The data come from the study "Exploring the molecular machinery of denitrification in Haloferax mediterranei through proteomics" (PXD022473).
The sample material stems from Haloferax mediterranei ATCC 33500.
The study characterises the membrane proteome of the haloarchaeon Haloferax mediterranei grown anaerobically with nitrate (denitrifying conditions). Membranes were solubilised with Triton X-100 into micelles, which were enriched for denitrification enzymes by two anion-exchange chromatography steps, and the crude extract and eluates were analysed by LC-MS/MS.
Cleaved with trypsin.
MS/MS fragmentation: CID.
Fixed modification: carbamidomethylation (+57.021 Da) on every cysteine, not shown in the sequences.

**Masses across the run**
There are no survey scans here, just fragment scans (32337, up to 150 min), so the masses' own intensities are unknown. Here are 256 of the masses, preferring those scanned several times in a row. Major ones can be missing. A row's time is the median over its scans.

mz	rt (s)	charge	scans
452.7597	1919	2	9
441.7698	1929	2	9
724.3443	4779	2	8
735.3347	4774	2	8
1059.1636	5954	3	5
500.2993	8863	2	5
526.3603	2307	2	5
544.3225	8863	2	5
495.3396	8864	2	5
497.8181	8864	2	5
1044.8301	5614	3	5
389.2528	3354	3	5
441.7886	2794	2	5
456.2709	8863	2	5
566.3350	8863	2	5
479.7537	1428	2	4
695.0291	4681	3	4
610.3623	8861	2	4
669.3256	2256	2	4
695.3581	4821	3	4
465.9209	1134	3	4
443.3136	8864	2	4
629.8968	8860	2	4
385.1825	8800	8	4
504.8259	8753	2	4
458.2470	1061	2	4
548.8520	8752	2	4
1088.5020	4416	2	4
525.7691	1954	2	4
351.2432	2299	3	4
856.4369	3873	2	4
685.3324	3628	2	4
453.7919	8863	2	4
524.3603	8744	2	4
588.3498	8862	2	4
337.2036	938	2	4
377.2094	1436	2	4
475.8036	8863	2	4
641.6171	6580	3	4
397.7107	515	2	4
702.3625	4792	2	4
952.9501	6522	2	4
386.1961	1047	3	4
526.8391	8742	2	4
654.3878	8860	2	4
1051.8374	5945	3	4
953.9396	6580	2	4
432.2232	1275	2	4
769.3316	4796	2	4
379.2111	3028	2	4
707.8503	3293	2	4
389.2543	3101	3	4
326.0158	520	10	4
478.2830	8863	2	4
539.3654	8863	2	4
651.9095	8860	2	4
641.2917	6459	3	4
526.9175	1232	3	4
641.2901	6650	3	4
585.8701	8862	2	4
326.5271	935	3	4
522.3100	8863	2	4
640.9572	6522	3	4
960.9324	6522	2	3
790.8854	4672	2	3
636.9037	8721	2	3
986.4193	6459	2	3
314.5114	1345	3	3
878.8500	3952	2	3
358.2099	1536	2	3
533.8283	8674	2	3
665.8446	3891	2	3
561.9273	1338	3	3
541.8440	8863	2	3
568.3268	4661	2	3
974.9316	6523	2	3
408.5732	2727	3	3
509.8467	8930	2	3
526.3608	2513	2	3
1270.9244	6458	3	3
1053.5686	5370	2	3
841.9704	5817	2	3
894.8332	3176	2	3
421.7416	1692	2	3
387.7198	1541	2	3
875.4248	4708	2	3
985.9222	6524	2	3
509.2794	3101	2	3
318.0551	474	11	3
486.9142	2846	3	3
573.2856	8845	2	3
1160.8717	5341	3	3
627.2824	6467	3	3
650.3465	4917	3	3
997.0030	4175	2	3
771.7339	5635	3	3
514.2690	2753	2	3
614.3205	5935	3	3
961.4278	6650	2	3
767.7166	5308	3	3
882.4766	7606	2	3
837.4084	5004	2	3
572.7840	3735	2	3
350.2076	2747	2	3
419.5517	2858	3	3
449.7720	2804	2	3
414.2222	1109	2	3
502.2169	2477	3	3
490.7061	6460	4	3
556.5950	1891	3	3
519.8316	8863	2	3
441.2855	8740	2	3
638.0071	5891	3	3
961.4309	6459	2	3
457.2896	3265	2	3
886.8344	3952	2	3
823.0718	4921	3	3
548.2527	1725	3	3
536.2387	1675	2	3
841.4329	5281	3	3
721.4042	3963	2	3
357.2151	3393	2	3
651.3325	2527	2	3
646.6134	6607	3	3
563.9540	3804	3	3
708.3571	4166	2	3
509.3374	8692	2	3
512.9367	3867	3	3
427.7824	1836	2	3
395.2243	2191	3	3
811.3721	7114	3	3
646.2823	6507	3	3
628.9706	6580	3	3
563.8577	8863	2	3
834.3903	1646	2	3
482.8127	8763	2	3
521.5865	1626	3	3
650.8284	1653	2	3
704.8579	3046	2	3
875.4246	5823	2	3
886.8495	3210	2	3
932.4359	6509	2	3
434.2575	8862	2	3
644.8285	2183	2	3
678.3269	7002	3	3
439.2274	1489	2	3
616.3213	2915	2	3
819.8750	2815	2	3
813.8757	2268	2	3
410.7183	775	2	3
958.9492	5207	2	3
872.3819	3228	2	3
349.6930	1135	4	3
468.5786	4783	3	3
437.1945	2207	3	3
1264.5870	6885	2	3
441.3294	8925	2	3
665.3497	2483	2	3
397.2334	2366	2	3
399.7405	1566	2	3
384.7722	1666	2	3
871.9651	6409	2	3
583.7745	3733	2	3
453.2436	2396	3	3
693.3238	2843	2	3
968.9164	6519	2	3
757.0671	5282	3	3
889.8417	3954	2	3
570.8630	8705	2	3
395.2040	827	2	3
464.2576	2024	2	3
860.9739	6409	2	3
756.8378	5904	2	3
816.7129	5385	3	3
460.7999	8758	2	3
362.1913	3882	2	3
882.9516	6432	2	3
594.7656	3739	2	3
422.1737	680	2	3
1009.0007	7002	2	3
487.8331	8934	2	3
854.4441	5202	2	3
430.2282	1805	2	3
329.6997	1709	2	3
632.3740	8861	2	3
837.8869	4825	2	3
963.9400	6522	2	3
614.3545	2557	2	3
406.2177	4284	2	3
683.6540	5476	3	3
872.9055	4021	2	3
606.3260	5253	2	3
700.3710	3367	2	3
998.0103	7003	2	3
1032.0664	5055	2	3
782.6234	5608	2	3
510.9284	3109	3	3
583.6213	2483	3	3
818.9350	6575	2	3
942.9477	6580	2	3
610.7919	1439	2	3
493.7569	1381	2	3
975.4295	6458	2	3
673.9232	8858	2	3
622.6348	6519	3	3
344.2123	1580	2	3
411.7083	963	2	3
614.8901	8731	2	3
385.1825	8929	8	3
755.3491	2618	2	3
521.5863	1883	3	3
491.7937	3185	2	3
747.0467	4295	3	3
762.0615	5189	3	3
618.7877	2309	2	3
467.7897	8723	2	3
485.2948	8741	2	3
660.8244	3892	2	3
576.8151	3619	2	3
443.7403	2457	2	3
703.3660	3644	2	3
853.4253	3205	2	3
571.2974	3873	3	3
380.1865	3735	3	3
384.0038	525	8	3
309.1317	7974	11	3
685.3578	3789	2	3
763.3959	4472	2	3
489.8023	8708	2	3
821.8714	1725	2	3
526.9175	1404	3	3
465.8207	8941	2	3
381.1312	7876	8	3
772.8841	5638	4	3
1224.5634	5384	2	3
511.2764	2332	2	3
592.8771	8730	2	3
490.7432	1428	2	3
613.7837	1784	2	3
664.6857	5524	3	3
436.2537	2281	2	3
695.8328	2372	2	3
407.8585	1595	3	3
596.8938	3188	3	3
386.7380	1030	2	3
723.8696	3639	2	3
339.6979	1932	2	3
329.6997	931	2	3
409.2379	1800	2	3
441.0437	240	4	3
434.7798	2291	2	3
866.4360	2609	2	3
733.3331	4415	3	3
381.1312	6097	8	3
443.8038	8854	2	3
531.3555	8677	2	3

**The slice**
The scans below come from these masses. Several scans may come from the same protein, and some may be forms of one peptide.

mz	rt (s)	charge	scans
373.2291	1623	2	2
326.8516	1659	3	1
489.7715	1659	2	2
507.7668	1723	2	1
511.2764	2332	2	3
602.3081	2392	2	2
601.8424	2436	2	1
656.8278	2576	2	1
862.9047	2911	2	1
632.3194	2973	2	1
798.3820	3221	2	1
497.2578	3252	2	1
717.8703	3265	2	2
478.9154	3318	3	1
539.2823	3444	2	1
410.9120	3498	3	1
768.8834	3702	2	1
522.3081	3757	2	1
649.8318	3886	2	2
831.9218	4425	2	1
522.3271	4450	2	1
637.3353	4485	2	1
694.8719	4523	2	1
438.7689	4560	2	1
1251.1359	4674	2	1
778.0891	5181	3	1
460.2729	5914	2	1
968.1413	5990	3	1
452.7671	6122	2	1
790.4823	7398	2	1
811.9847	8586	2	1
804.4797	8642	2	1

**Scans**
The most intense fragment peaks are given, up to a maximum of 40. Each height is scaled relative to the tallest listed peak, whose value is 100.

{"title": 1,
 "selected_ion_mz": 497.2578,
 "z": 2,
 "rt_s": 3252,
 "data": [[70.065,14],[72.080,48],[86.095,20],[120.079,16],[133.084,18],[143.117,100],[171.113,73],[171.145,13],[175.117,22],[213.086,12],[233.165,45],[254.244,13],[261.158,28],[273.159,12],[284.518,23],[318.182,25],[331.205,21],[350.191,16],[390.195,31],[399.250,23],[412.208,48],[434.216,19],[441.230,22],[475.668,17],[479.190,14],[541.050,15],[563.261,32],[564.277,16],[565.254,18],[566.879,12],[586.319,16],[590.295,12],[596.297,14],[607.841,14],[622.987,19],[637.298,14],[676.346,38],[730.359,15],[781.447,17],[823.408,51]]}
Best hit: AVFLEMQR - highly likely, 90%
Protein: Uncharacterized protein (HFX_1801, I3R5J5)
Matched peaks: immonium V 72.08, immonium L/I 86.10, immonium F 120.08, a(2) 143.12, b(2) 171.11, y(1) 175.12, int. FL-28 233.17, int. FL 261.16, b(3) 318.18, y(6)^2 412.21, y(3) 434.22, y(4) 563.26, y(5) 676.35, y(6) 823.41

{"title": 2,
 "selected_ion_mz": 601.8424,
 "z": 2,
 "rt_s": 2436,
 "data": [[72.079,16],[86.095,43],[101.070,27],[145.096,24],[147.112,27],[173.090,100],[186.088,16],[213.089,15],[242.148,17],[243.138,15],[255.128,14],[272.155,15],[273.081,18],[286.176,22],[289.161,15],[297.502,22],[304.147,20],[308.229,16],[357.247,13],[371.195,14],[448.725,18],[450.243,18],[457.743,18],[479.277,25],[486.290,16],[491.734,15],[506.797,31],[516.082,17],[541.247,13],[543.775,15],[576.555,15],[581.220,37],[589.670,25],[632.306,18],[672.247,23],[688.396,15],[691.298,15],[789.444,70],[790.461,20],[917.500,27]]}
Best hit: TAIQTSLNAGVK - highly likely, 90%
Protein: Bifunctional protein GlmU (rffH1, I3R6G0)
Matched peaks: immonium V 72.08, immonium L/I 86.10, immonium Q 101.07, a(2) 145.10, y(1) 147.11, b(2) 173.09, int. NA 186.09, int. IQ 242.15, b(3) 286.18, y(7) 688.40, y(8) 789.44, y(9) 917.50

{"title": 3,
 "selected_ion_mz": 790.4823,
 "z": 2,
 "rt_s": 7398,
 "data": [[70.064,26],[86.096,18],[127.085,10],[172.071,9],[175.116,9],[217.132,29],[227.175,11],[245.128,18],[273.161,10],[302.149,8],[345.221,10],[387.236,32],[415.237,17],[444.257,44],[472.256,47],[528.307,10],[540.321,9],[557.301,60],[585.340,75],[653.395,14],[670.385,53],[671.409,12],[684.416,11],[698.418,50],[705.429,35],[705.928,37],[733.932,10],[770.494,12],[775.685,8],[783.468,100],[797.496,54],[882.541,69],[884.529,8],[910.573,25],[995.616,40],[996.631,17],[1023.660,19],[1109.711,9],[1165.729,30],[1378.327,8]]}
Best hit: IGPFGLLVIIPDAVR - almost certain, 99%
Protein: NADH dehydrogenase (nuoH, I3R387)
Matched peaks: immonium P 70.06, immonium L/I 86.10, y(1) 175.12, int. PF-28 217.13, int. LL 227.18, int. PF 245.13, int. GPF 302.15, y(3) 345.22, a(4) 387.24, b(4) 415.24, a(5) 444.26, b(5) 472.26, y(5) 557.30, b(6) 585.34, y(6) 670.39, b(7) 698.42, y(13)^2 705.43, y(13)^2 isotope 705.93, y(14)^2 733.93, y(7) 783.47, b(8) 797.50, y(8) 882.54, b(9) 910.57, y(9) 995.62, b(10) 1023.66, y(11) 1165.73

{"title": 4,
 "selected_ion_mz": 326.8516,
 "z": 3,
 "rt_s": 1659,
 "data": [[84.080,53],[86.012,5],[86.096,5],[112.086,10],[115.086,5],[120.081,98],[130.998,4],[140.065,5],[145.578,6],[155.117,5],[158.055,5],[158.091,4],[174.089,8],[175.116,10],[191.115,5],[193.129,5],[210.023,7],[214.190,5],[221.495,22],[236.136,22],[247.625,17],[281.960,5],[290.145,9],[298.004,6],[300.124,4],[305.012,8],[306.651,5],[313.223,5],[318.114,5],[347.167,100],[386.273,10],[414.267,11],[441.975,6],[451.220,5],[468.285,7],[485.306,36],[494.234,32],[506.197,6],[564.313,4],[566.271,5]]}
Best hit: KITAAFGDR - highly likely, 95%
Protein: NADH dehydrogenase (nuoH, I3R387)
Matched peaks: immonium K-17 84.08, immonium L/I 86.10, immonium R-17 112.09, immonium F 120.08, y(2)^2 145.58, y(1)-17 158.09, y(3)^2 174.09, y(1) 175.12, a(2) 214.19, y(4)^2 247.63, y(2) 290.15, y(3) 347.17, a(4) 386.27, b(4) 414.27, b(5)-17 468.29, b(5) 485.31, y(4) 494.23

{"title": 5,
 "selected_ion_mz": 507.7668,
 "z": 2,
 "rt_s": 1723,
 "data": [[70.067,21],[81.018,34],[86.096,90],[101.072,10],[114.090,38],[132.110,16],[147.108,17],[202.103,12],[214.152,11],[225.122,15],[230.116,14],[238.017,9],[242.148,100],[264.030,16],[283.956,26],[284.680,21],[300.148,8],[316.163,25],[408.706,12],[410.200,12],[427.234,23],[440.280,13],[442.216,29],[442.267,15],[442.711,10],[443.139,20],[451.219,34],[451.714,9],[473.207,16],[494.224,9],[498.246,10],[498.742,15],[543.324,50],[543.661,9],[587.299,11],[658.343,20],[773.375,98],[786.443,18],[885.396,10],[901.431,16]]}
Best hit: IQDDTPLGR - almost certain, 99%
Protein: 3-ketoacyl-ACP reductase (phaB1, I3R434)
Matched peaks: immonium P 70.07, immonium L/I 86.10, a(2) 214.15, b(2)-17 225.12, b(2) 242.15, y(8)-18^2 442.22, y(4) 442.27, y(8)-17^2 442.71, y(8)^2 451.22, y(5) 543.32, y(6) 658.34, y(7) 773.38, y(8) 901.43

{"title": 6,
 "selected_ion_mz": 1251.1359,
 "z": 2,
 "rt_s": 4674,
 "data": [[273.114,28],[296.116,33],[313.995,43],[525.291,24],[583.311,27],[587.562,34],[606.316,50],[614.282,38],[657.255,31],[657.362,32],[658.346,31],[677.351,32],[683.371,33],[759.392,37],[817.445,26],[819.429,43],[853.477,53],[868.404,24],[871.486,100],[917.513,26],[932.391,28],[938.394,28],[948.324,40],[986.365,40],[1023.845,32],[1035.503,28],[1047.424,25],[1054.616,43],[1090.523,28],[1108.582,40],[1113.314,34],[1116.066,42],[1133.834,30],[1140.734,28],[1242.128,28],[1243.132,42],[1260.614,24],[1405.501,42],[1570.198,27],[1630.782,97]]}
Best hit: GLTLSGSAALPSDAAVEAAEGTATVNK - about even, 60%; alternatively something unlisted - about even, 40%
Protein: Hsp20 type chaperone (hsp20, I3R2I7), if the peptide is right
Matched peaks: y(8) 819.43, b(10)-18 853.48, b(10) 871.49, y(11) 1090.52, p-18^2 1242.13, y(17) 1630.78

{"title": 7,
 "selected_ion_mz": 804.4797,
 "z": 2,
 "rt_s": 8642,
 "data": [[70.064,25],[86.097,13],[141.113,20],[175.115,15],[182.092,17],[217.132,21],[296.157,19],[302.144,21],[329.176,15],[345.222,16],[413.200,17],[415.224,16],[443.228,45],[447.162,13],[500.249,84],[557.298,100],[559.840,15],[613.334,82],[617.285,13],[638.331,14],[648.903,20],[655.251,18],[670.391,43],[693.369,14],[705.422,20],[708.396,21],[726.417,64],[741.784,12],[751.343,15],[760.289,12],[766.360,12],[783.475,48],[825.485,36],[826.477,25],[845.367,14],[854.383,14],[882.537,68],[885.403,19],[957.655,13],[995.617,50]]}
Against scan 3, this peptide measures about 27.99 Da heavier. Shared peaks include that scan's y(3), y(5), y(6), y(7), y(8), y(9) and y(13)^2. Shifted by that mass: scan 3's b(4) to 443.23, b(5) to 500.25, b(6) to 613.33, b(7) to 726.42, b(8) to 825.49.
Best hit: (fo)-IGPFGLLVIIPDAVR - highly likely, 90%
Protein: NADH dehydrogenase (nuoH, I3R387)
Matched peaks: immonium P 70.06, immonium L/I 86.10, b(3) 296.16, y(3) 345.22, b(4) 443.23, b(5) 500.25, y(5) 557.30, b(6) 613.33, y(6) 670.39, y(13)^2 705.42, b(7)-18 708.40, b(7) 726.42, y(7) 783.48, b(8) 825.49, y(8) 882.54, y(9) 995.62

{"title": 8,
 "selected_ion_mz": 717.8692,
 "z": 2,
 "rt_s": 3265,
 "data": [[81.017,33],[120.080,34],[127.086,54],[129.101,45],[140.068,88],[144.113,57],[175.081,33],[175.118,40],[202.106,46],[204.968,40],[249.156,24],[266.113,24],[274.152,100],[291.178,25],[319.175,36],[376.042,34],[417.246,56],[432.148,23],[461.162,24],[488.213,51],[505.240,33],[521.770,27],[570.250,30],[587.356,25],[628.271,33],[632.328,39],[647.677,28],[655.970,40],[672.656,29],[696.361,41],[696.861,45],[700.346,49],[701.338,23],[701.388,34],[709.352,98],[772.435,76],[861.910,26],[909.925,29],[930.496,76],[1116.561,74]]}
Best hit: K(carb)FGESAANAVLER - highly likely, 85%; alternatively something unlisted - less likely, 15%
Protein: Hsp20 type chaperone (hsp20, I3R2I7)
Matched peaks: immonium F 120.08, a(1) 144.11, y(1) 175.12, a(2) 291.18, b(2) 319.18, y(3) 417.25, b(4)-17 488.21, b(4) 505.24, y(10)-17^2 521.77, y(5) 587.36, y(12)^2 632.33, y(6) 701.39, p-17^2 709.35, y(7) 772.44, y(9) 930.50, y(11) 1116.56

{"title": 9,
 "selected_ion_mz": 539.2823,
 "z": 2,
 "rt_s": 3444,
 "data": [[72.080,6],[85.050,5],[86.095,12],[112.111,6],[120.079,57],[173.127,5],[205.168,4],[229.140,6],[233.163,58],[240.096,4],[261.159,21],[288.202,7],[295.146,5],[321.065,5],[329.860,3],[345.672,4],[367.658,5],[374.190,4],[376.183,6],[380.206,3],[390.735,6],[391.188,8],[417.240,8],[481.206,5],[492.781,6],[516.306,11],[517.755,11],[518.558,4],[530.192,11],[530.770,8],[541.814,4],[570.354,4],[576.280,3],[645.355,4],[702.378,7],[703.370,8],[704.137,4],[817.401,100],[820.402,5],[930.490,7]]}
Best hit: FLDGEVEIR - almost certain, 99%
Protein: Hsp20 type chaperone (hsp20, I3R2I7)
Matched peaks: immonium V 72.08, immonium L/I 86.10, immonium F 120.08, a(2) 233.16, b(2) 261.16, y(2) 288.20, b(3) 376.18, y(3) 417.24, y(4) 516.31, p-17^2 530.77, y(5) 645.36, y(6) 702.38, y(7) 817.40, y(8) 930.49

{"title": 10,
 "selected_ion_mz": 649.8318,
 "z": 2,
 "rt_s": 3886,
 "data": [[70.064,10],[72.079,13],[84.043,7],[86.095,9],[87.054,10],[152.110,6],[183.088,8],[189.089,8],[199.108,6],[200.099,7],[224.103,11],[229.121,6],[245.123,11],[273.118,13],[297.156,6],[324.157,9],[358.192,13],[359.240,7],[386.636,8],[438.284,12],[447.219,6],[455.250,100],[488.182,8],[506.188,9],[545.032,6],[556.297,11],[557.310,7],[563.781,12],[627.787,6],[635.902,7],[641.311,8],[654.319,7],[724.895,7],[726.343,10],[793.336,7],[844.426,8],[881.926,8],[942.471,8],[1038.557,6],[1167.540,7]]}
Best hit: SANLSGNVTPPEL - more likely than not, 75%; alternatively something unlisted - less likely, 25%
Protein: Uncharacterized protein (HFX_4034, I3R919), if the peptide is right
Matched peaks: immonium P 70.06, immonium V 72.08, immonium E-18 84.04, immonium L/I 86.10, immonium N 87.05, int. TP 199.11, a(3) 245.12, b(3) 273.12, int. PPE 324.16, y(3) 358.19, y(4) 455.25, y(5) 556.30, p-17^2 641.31, b(8)-17 726.34, b(9) 844.43

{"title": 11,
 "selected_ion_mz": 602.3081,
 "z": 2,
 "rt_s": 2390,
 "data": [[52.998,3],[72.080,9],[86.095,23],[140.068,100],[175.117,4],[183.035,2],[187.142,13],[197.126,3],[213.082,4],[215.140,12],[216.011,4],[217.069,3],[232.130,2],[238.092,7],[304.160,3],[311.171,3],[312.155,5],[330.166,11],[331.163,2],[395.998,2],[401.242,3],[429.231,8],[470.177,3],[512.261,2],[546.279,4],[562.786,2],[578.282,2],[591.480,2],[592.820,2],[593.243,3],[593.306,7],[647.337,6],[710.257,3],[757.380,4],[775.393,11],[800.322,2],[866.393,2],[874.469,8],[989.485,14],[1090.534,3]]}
Best hit: LTDVQTEIER - highly likely, 90%
Protein: DUF4349 domain-containing protein (HFX_1668, I3R564)
Matched peaks: immonium V 72.08, immonium L/I 86.10, y(1) 175.12, a(2) 187.14, b(2)-18 197.13, b(2) 215.14, y(2) 304.16, b(3)-18 312.16, b(3) 330.17, b(4) 429.23, y(4) 546.28, p-18^2 593.31, y(5) 647.34, y(6)-18 757.38, y(6) 775.39, y(7) 874.47, y(8) 989.49, y(9) 1090.53

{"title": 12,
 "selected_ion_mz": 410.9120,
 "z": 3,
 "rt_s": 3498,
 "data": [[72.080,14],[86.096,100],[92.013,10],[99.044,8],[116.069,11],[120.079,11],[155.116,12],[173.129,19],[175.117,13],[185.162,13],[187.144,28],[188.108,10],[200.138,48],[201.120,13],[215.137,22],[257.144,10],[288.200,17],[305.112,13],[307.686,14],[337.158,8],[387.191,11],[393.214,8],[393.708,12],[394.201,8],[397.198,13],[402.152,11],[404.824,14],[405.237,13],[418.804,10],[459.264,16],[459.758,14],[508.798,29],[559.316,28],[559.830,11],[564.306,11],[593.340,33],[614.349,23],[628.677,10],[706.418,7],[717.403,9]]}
Best hit: LTVFGVVKPDR - almost certain, 99%
Protein: Uncharacterized protein (BM92_11455, A0A059TU00)
Matched peaks: immonium V 72.08, immonium L/I 86.10, immonium F 120.08, y(1) 175.12, a(2) 187.14, int. TV 201.12, b(2) 215.14, y(5)^2 307.69, y(3) 387.19, p-17^3 405.24, y(8)^2 459.26, y(9)^2 508.80, y(10)^2 559.32, y(5) 614.35

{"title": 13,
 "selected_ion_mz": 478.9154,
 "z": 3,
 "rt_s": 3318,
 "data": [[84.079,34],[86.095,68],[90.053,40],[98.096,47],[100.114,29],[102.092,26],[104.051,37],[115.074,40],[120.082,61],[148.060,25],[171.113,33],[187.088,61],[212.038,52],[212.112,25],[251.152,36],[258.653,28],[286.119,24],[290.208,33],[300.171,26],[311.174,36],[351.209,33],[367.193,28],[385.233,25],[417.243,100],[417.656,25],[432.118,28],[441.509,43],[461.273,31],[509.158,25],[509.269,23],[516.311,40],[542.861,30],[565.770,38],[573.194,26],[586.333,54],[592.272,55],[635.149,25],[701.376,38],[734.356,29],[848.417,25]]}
Best hit: K(carb)FGESAANAVLER - less likely, 25%; alternatively something unlisted - more likely than not, 75%
Protein: Hsp20 type chaperone (hsp20, I3R2I7), if the peptide is right
Matched peaks: immonium L/I 86.10, immonium F 120.08, y(3) 417.24, y(4) 516.31, b(5) 592.27, b(7) 734.36

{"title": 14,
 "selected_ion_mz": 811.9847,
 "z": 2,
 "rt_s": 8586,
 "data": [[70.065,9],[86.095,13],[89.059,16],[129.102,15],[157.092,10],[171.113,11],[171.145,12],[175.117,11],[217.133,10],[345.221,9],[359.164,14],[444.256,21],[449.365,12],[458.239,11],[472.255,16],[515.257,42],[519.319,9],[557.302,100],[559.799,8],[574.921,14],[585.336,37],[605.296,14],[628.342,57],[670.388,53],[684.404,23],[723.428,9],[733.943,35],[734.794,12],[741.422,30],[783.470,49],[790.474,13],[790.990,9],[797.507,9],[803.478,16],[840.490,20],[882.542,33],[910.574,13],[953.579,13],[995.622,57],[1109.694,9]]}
Relative to scan 3, this peptide measures about 43.00 Da heavier. Recurring here: that scan's y(1), y(3), y(5), y(6), y(7), y(8), y(9) and y(14)^2. Moved by the same mass: that scan's b(4) to 458.24, b(5) to 515.26, b(6) to 628.34, b(7) to 741.42, b(8) to 840.49.
Best hit: (carb)-IGPFGLLVIIPDAVR - highly likely, 85%; alternatively something unlisted - less likely, 15%
Protein: NADH dehydrogenase (nuoH, I3R387)
Matched peaks: immonium P 70.07, immonium L/I 86.10, a(1) 129.10, int. GL 171.11, y(1) 175.12, y(3) 345.22, b(4) 458.24, b(5) 515.26, y(5) 557.30, b(6) 628.34, y(6) 670.39, b(7)-18 723.43, y(14)^2 733.94, b(7) 741.42, y(7) 783.47, p-17^2 803.48, b(8) 840.49, y(8) 882.54, b(9) 953.58, y(9) 995.62

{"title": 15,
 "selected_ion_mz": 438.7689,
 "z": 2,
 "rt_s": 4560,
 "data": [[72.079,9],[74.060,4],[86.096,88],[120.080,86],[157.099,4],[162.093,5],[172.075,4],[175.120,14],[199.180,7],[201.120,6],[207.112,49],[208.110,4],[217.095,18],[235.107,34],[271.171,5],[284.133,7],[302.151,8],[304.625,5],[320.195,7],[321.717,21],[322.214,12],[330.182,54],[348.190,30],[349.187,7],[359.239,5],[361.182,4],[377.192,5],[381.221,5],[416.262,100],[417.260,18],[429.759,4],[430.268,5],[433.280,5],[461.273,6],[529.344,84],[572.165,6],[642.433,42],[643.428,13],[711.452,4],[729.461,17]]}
Best hit: FSLIGALR - almost certain, 99%
Protein: NADH dehydrogenase (nuoH, I3R387)
Matched peaks: immonium L/I 86.10, immonium F 120.08, y(1) 175.12, a(2) 207.11, b(2)-18 217.10, b(2) 235.11, a(3) 320.20, y(6)^2 321.72, b(3)-18 330.18, b(3) 348.19, y(3) 359.24, y(4) 416.26, p-18^2 429.76, a(4) 433.28, b(4) 461.27, y(5) 529.34, y(6) 642.43, y(7)-18 711.45, y(7) 729.46

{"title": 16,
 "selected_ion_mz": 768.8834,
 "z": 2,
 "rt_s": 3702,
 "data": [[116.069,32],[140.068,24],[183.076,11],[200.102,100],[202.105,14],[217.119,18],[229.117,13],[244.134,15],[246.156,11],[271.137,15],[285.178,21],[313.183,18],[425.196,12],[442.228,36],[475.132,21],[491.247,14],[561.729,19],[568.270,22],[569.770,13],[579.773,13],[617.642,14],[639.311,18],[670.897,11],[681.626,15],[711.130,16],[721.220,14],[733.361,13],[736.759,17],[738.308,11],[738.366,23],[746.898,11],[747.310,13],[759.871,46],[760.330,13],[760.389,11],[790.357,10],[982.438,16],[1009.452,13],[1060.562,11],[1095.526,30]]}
Best hit: AQLELDEVATYER - almost certain, 99%
Protein: Leucine--tRNA ligase (leuS, I3R1P3)
Matched peaks: b(2)-17 183.08, b(2) 200.10, int. LD 229.12, b(3) 313.18, b(4)-17 425.20, b(4) 442.23, y(4) 568.27, y(5) 639.31, y(12)^2 733.36, y(6) 738.37, p-18^2 759.87, y(8) 982.44, y(9) 1095.53

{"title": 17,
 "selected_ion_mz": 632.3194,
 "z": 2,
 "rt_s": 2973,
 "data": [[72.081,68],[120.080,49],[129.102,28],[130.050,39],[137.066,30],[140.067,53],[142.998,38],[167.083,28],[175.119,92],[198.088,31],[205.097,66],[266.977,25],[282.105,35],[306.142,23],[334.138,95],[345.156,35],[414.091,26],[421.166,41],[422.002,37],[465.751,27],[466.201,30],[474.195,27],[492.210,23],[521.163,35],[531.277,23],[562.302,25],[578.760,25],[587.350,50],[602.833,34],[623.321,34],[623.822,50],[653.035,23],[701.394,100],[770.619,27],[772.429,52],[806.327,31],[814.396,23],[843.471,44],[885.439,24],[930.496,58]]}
Relative to scan 8, this peptide measures about 171.10 Da lighter. Recurring here: scan 8's y(1), y(5), y(6), y(7) and y(9). Moved by the same mass: scan 8's b(4) to 334.14 (b(3) here).
Best hit: FGESAANAVLER - almost certain, 99%
Protein: Hsp20 type chaperone (hsp20, I3R2I7)
Matched peaks: immonium V 72.08, immonium F 120.08, y(1) 175.12, b(2) 205.10, a(3) 306.14, b(3) 334.14, b(4) 421.17, y(9)^2 465.75, b(5)-18 474.20, b(5) 492.21, y(5) 587.35, p-18^2 623.32, p-18^2 isotope 623.82, y(6) 701.39, y(7) 772.43, y(8) 843.47, y(9) 930.50

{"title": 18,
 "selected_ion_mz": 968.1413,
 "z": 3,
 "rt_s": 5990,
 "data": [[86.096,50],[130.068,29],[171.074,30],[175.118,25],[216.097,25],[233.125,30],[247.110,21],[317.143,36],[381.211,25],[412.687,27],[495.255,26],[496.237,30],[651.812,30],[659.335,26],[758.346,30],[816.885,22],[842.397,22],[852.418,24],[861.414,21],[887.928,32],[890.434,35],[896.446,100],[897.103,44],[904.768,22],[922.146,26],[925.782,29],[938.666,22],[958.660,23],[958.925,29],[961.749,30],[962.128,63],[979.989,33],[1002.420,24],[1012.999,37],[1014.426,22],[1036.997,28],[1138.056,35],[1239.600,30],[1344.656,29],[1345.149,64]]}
Best hit: QSPLSDTTNLAAAVTNTDLFDHVNAMR - highly likely, 90%
Protein: Arginine:ornithine antiporter (nhaC4, I3R6J1)
Matched peaks: immonium L/I 86.10, y(1) 175.12, b(2) 216.10, int. TTN 317.14, b(5)-18 495.26, b(5)-17 496.24, y(13)-18^2 758.35, y(14)^2 816.89, y(7) 842.40, y(15)^2 852.42, y(16)^2 887.93, p-18^3 962.13, y(18)^2 979.99, y(19)^2 1037.00, y(21)^2 1138.06

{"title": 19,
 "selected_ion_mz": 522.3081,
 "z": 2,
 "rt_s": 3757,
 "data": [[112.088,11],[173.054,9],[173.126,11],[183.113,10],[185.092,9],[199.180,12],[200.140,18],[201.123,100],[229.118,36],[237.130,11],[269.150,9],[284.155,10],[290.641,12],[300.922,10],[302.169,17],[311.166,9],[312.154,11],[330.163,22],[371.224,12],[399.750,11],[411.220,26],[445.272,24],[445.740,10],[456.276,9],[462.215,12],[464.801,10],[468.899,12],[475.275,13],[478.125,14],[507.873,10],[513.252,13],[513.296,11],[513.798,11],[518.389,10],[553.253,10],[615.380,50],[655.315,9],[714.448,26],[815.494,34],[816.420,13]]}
Best hit: DLTVGIGLGAK - almost certain, 99%
Protein: Uncharacterized protein (HFX_4034, I3R919)
Matched peaks: y(2)-18 200.14, a(2) 201.12, b(2) 229.12, a(3) 302.17, b(3)-18 312.15, b(3) 330.16, y(4)-17 371.22, b(4)-18 411.22, y(5) 445.27, y(10)-17^2 456.28, p-18^2 513.30, p-17^2 513.80, y(7) 615.38, y(8) 714.45, y(9) 815.49

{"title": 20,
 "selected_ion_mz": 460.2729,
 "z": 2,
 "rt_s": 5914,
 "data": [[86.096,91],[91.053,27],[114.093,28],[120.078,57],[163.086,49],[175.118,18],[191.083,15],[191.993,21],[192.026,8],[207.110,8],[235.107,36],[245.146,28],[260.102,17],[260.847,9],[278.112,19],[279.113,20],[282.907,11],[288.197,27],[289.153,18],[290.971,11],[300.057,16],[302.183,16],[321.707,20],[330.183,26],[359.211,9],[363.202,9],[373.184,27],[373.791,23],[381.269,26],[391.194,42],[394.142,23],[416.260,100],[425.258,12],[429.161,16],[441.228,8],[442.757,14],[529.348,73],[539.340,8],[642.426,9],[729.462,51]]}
Relative to scan 15, the neutral mass is about 43.01 Da heavier. Recurring here: scan 15's y(1), y(4), y(5), y(6) and y(7). Moved by the same mass: scan 15's b(2) to 278.11, b(3) to 391.19.
Best hit: (carb)-FSLIGALR - highly likely, 90%
Protein: NADH dehydrogenase (nuoH, I3R387)
Matched peaks: immonium L/I 86.10, immonium F 120.08, a(1) 163.09, y(1) 175.12, b(1) 191.08, b(2)-18 260.10, b(2) 278.11, a(3) 363.20, b(3)-18 373.18, b(3) 391.19, y(4) 416.26, y(5) 529.35, y(6) 642.43, y(7) 729.46

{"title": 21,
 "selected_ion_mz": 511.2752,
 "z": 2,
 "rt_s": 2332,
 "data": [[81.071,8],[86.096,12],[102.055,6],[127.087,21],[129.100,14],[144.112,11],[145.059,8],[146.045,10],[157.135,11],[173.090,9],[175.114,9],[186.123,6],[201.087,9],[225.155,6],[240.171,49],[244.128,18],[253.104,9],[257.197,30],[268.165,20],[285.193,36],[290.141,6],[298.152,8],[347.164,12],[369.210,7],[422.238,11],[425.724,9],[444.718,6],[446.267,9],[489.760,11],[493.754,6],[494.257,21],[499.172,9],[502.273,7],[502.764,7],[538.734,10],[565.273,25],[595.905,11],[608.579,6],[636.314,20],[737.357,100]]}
Best hit: K(carb)ITAAFGDR - highly likely, 85%; alternatively something unlisted - less likely, 15%
Protein: NADH dehydrogenase (nuoH, I3R387)
Matched peaks: immonium L/I 86.10, a(1) 144.11, int. TA 173.09, int. TAA 244.13, a(2) 257.20, b(2)-17 268.17, b(2) 285.19, y(2) 290.14, y(3) 347.16, b(3)-17 369.21, y(8)^2 425.72, p-18^2 502.27, p-17^2 502.76, y(5) 565.27, y(6) 636.31, y(7) 737.36

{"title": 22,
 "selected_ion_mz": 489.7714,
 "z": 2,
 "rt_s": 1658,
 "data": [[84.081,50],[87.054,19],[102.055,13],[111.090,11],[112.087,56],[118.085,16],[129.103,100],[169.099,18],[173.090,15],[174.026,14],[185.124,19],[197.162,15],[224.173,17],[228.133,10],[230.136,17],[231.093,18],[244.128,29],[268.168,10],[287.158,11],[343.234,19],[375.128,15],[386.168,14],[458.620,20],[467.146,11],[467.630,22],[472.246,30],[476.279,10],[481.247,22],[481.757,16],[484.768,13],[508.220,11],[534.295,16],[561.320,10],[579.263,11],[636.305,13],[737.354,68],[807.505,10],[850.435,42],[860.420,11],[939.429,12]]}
Best hit: KITAAFGDR - highly likely, 90%
Protein: NADH dehydrogenase (nuoH, I3R387)
Matched peaks: immonium K-17 84.08, immonium R-17 112.09, b(2)-18 224.17, b(3) 343.23, y(6) 636.31, y(7) 737.35, y(8) 850.44

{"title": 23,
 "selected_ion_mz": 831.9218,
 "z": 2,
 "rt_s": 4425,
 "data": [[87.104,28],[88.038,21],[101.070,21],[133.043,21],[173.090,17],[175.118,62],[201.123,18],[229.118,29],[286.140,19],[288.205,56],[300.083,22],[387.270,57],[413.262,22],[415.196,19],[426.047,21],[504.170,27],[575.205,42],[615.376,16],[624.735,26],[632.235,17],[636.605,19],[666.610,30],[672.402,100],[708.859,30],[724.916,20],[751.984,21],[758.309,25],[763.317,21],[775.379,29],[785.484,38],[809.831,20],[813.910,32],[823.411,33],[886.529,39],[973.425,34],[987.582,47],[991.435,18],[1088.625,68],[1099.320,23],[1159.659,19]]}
Best hit: LDCDATTTLGEVVLR - almost certain, 99%
Protein: Bifunctional protein GlmU (rffH1, I3R6G0)
Matched peaks: immonium D 88.04, immonium C(cam) 133.04, int. AT 173.09, y(1) 175.12, a(2) 201.12, b(2) 229.12, int. GEV 286.14, y(2) 288.21, y(3) 387.27, b(4) 504.17, b(5) 575.21, y(5) 615.38, y(6) 672.40, y(13)-18^2 708.86, y(14)^2 775.38, y(7) 785.48, p-17^2 823.41, y(8) 886.53, b(9)-18 973.43, y(9) 987.58, b(9) 991.44, y(10) 1088.63, y(11) 1159.66

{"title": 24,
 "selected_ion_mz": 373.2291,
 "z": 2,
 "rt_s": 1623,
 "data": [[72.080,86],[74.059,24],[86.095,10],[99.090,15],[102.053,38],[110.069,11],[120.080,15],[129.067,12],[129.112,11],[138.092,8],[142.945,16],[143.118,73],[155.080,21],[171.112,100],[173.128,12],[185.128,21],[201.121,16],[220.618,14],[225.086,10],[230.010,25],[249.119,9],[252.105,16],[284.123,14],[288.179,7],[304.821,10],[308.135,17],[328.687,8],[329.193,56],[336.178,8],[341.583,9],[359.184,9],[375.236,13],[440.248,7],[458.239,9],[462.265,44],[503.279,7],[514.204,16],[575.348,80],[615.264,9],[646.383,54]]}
Best hit: VALSTVR - highly likely, 90%
Protein: DUF4349 domain-containing protein (HFX_1668, I3R564)
Matched peaks: immonium V 72.08, immonium T 74.06, immonium L/I 86.10, immonium R 129.11, a(2) 143.12, b(2) 171.11, int. LS-28 173.13, int. AL 185.13, int. LS 201.12, y(5)^2 288.18, y(3) 375.24, y(4) 462.27, y(5) 575.35, y(6) 646.38

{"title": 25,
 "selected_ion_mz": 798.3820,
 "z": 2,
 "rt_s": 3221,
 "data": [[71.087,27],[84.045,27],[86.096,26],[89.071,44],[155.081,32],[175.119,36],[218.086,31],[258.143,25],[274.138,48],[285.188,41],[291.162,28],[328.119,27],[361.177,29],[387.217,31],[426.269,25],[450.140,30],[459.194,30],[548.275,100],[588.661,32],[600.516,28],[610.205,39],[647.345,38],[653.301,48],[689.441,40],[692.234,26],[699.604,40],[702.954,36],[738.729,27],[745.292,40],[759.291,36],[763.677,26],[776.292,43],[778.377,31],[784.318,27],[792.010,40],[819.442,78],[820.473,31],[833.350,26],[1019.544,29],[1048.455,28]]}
Best hit: ACEESTVTAVPFER - highly likely, 90%
Protein: Bifunctional protein GlmU (rffH1, I3R6G0)
Matched peaks: immonium E-18 84.05, y(1) 175.12, y(4) 548.28, y(5) 647.35, b(7)-18 759.29, y(7) 819.44, y(9) 1019.54, b(10) 1048.46

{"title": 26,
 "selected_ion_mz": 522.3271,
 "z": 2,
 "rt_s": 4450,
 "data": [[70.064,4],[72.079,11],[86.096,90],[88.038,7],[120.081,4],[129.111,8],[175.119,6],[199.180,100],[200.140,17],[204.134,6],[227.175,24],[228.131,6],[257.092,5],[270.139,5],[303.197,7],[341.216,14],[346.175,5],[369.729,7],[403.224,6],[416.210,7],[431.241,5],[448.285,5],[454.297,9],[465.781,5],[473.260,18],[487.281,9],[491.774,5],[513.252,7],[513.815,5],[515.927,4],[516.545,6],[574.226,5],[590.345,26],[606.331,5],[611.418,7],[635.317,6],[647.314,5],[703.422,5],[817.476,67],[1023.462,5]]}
Best hit: LINISSIVGK - almost certain, 99%
Protein: 3-ketoacyl-ACP reductase (phaB1, I3R434)
Matched peaks: immonium V 72.08, immonium L/I 86.10, a(2) 199.18, int. IN-28 200.14, y(2) 204.13, b(2) 227.18, int. IN 228.13, y(3) 303.20, b(3) 341.22, b(4) 454.30, y(9)^2 465.78, p-17^2 513.82, y(6) 590.35, y(7) 703.42, y(8) 817.48

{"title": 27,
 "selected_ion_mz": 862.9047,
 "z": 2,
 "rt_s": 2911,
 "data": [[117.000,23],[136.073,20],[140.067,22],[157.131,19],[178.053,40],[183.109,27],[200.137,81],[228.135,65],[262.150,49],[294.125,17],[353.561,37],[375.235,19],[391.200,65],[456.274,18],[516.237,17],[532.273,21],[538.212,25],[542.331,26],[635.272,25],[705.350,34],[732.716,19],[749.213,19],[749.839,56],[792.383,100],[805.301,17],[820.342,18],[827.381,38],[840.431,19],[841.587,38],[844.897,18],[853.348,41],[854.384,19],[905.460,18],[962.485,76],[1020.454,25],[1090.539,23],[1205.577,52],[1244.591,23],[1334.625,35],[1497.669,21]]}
Best hit: NLYEDQGLSSENLSR - almost certain, 99%
Protein: Arginine:ornithine antiporter (nhaC4, I3R6J1)
Matched peaks: immonium Y 136.07, a(2) 200.14, b(2) 228.14, y(2) 262.15, y(3) 375.24, b(3) 391.20, b(5) 635.27, y(6) 705.35, y(7) 792.38, b(7) 820.34, p-17^2 854.38, y(8) 905.46, y(9) 962.49, b(9) 1020.45, y(10) 1090.54, y(11) 1205.58, y(12) 1334.63, y(13) 1497.67

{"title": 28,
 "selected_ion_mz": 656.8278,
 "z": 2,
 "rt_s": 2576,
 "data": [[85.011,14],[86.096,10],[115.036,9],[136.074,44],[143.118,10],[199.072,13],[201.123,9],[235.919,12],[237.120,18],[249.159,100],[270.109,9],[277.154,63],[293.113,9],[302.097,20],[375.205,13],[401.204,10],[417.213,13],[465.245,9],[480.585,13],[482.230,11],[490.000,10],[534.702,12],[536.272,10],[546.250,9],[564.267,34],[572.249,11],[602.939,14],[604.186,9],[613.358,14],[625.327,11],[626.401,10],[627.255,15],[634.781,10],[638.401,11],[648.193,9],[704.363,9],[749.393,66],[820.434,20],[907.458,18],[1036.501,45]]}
Best hit: LYESAPAVGSYR - highly likely, 90%
Protein: Bifunctional protein GlmU (rffH1, I3R6G0)
Matched peaks: immonium L/I 86.10, immonium Y 136.07, a(2) 249.16, b(2) 277.15, int. YE 293.11, y(7)^2 375.21, y(4) 482.23, a(5) 536.27, b(5)-18 546.25, b(5) 564.27, y(7) 749.39, y(8) 820.43, y(9) 907.46, y(10) 1036.50

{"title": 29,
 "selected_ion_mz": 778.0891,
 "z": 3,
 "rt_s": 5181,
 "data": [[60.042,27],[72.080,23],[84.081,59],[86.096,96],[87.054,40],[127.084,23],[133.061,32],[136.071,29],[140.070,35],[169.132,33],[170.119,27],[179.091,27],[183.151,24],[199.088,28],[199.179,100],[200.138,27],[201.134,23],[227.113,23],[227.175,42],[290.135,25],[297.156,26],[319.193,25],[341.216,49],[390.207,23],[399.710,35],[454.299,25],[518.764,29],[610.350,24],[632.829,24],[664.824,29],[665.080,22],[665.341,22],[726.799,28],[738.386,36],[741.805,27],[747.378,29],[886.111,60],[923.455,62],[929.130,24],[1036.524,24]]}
Best hit: no reliable match

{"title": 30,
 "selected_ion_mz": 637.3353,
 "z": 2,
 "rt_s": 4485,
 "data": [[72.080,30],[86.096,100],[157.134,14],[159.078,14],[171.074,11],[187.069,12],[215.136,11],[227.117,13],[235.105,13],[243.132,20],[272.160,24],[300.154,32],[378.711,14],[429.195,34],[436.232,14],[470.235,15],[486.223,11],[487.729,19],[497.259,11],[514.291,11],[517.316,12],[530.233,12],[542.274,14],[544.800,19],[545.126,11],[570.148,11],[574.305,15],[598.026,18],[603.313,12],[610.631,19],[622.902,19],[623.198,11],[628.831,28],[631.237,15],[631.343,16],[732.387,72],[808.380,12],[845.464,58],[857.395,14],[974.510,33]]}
Best hit: GELELTDVLER - almost certain, 99%
Protein: Bifunctional protein GlmU (rffH1, I3R6G0)
Matched peaks: immonium V 72.08, immonium L/I 86.10, a(2) 159.08, b(2) 187.07, int. LT 215.14, int. EL 243.13, a(3) 272.16, b(3) 300.15, b(4) 429.20, b(5) 542.27, p-17^2 628.83, y(5) 631.34, y(6) 732.39, y(7) 845.46, y(8) 974.51

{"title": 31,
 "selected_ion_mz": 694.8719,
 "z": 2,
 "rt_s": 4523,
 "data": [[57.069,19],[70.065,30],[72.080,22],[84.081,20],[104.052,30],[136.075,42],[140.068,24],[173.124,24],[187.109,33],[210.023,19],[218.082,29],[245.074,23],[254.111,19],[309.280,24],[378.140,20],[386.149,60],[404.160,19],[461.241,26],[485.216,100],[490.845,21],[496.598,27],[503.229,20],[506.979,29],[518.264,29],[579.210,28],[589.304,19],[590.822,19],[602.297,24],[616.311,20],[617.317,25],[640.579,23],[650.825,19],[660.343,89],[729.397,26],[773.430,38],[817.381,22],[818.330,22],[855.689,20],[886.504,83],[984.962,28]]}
Best hit: (carb)-MQTVILAAGQGTR - highly likely, 90%
Protein: Bifunctional protein GlmU (rffH1, I3R6G0)
Matched peaks: immonium V 72.08, immonium M 104.05, b(3)-18 386.15, b(3) 404.16, y(4) 461.24, b(4)-18 485.22, b(4) 503.23, y(5) 518.26, y(6) 589.30, b(5) 616.31, y(7) 660.34, b(6) 729.40, y(8) 773.43, y(9) 886.50

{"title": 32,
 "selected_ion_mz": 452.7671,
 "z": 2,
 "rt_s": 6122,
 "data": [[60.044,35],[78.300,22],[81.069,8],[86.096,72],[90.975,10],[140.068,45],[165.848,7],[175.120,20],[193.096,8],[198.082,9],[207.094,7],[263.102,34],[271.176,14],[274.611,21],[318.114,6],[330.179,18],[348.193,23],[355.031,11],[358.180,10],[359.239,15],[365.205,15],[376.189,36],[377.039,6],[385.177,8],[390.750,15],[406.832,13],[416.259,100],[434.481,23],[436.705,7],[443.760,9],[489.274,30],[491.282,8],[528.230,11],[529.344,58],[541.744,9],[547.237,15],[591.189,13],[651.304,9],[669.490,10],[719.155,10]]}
Relative to scan 15, this peptide measures about 28.00 Da heavier. Shared peaks include that scan's y(1), y(3), y(4) and y(5). Moved by the same mass: scan 15's b(2) to 263.10, b(3) to 376.19, b(4) to 489.27.
Best hit: (fo)-FSLIGALR - more likely than not, 70%; alternatively FS(fo)LIGALR - less likely, 20%
Protein: NADH dehydrogenase (nuoH, I3R387)
Matched peaks, taking the likeliest candidate: immonium S 60.04, immonium L/I 86.10, y(1) 175.12, b(2) 263.10, y(2)-17 271.18, a(3) 348.19, b(3)-18 358.18, y(3) 359.24, b(3) 376.19, y(4) 416.26, p-18^2 443.76, b(4) 489.27, y(5) 529.34

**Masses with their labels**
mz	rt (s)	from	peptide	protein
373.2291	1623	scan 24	VALSTVR	DUF4349 domain-containing protein (I3R564)
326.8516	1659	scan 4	KITAAFGDR	nuoH
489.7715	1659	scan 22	KITAAFGDR	nuoH
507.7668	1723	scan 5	IQDDTPLGR	phaB1
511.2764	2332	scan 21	K(carb)ITAAFGDR	nuoH
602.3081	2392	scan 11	LTDVQTEIER	DUF4349 domain-containing protein (I3R564)
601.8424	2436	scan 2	TAIQTSLNAGVK	rffH1
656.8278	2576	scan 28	LYESAPAVGSYR	rffH1
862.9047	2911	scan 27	NLYEDQGLSSENLSR	nhaC4
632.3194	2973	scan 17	FGESAANAVLER	hsp20
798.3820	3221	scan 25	ACEESTVTAVPFER	rffH1
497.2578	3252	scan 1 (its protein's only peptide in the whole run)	AVFLEMQR	Uncharacterized protein (I3R5J5) (rests on one peptide)
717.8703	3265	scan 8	K(carb)FGESAANAVLER	hsp20
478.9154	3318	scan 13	K(carb)FGESAANAVLER (only a guess)	hsp20, if the peptide is right
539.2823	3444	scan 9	FLDGEVEIR	hsp20
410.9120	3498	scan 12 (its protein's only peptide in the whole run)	LTVFGVVKPDR	Uncharacterized protein (A0A059TU00) (rests on one peptide)
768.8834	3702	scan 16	AQLELDEVATYER	leuS
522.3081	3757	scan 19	DLTVGIGLGAK	Uncharacterized protein (I3R919)
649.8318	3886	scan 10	SANLSGNVTPPEL (uncertain)	Uncharacterized protein (I3R919), if the peptide is right
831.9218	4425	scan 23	LDCDATTTLGEVVLR	rffH1
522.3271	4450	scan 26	LINISSIVGK	phaB1
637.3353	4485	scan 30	GELELTDVLER	rffH1
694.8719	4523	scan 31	(carb)-MQTVILAAGQGTR	rffH1
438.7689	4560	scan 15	FSLIGALR	nuoH
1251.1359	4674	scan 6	GLTLSGSAALPSDAAVEAAEGTATVNK (uncertain)	hsp20, if the peptide is right
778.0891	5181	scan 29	unknown	-
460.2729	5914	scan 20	(carb)-FSLIGALR	nuoH
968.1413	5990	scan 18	QSPLSDTTNLAAAVTNTDLFDHVNAMR	nhaC4
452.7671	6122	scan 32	(fo)-FSLIGALR (site uncertain)	nuoH
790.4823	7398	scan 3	IGPFGLLVIIPDAVR	nuoH
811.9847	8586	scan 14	(carb)-IGPFGLLVIIPDAVR	nuoH
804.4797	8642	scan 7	(fo)-IGPFGLLVIIPDAVR	nuoH

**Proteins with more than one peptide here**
- Scans 2, 23, 25, 28, 30 and 31: 6 peptides of Bifunctional protein GlmU (rffH1, I3R6G0). These scans cover residues 1-13, 117-128, 187-211 and 370-396 of its 400 residues.
- Scans 3, 4, 7, 14, 15, 20, 21, 22 and 32: 3 peptides of NADH dehydrogenase (nuoH, I3R387). These scans cover residues 52-60, 66-80 and 155-162 of its 349 residues.
- Scans 5 and 26: 2 peptides of 3-ketoacyl-ACP reductase (phaB1, I3R434). These scans cover residues 135-144 and 202-210 of its 245 residues.
- Scans 8, 9 and 17: 3 peptides of Hsp20 type chaperone (hsp20, I3R2I7). These scans cover residues 6-18 and 61-69 of its 166 residues. Scans 6 and 13 may belong here too.
- Scans 11 and 24: 2 peptides of DUF4349 domain-containing protein (HFX_1668, I3R564). These scans cover residues 188-197 and 209-215 of its 289 residues.
- Scans 18 and 27: 2 peptides of Arginine:ornithine antiporter (nhaC4, I3R6J1). These scans cover residues 179-205 and 395-409 of its 489 residues.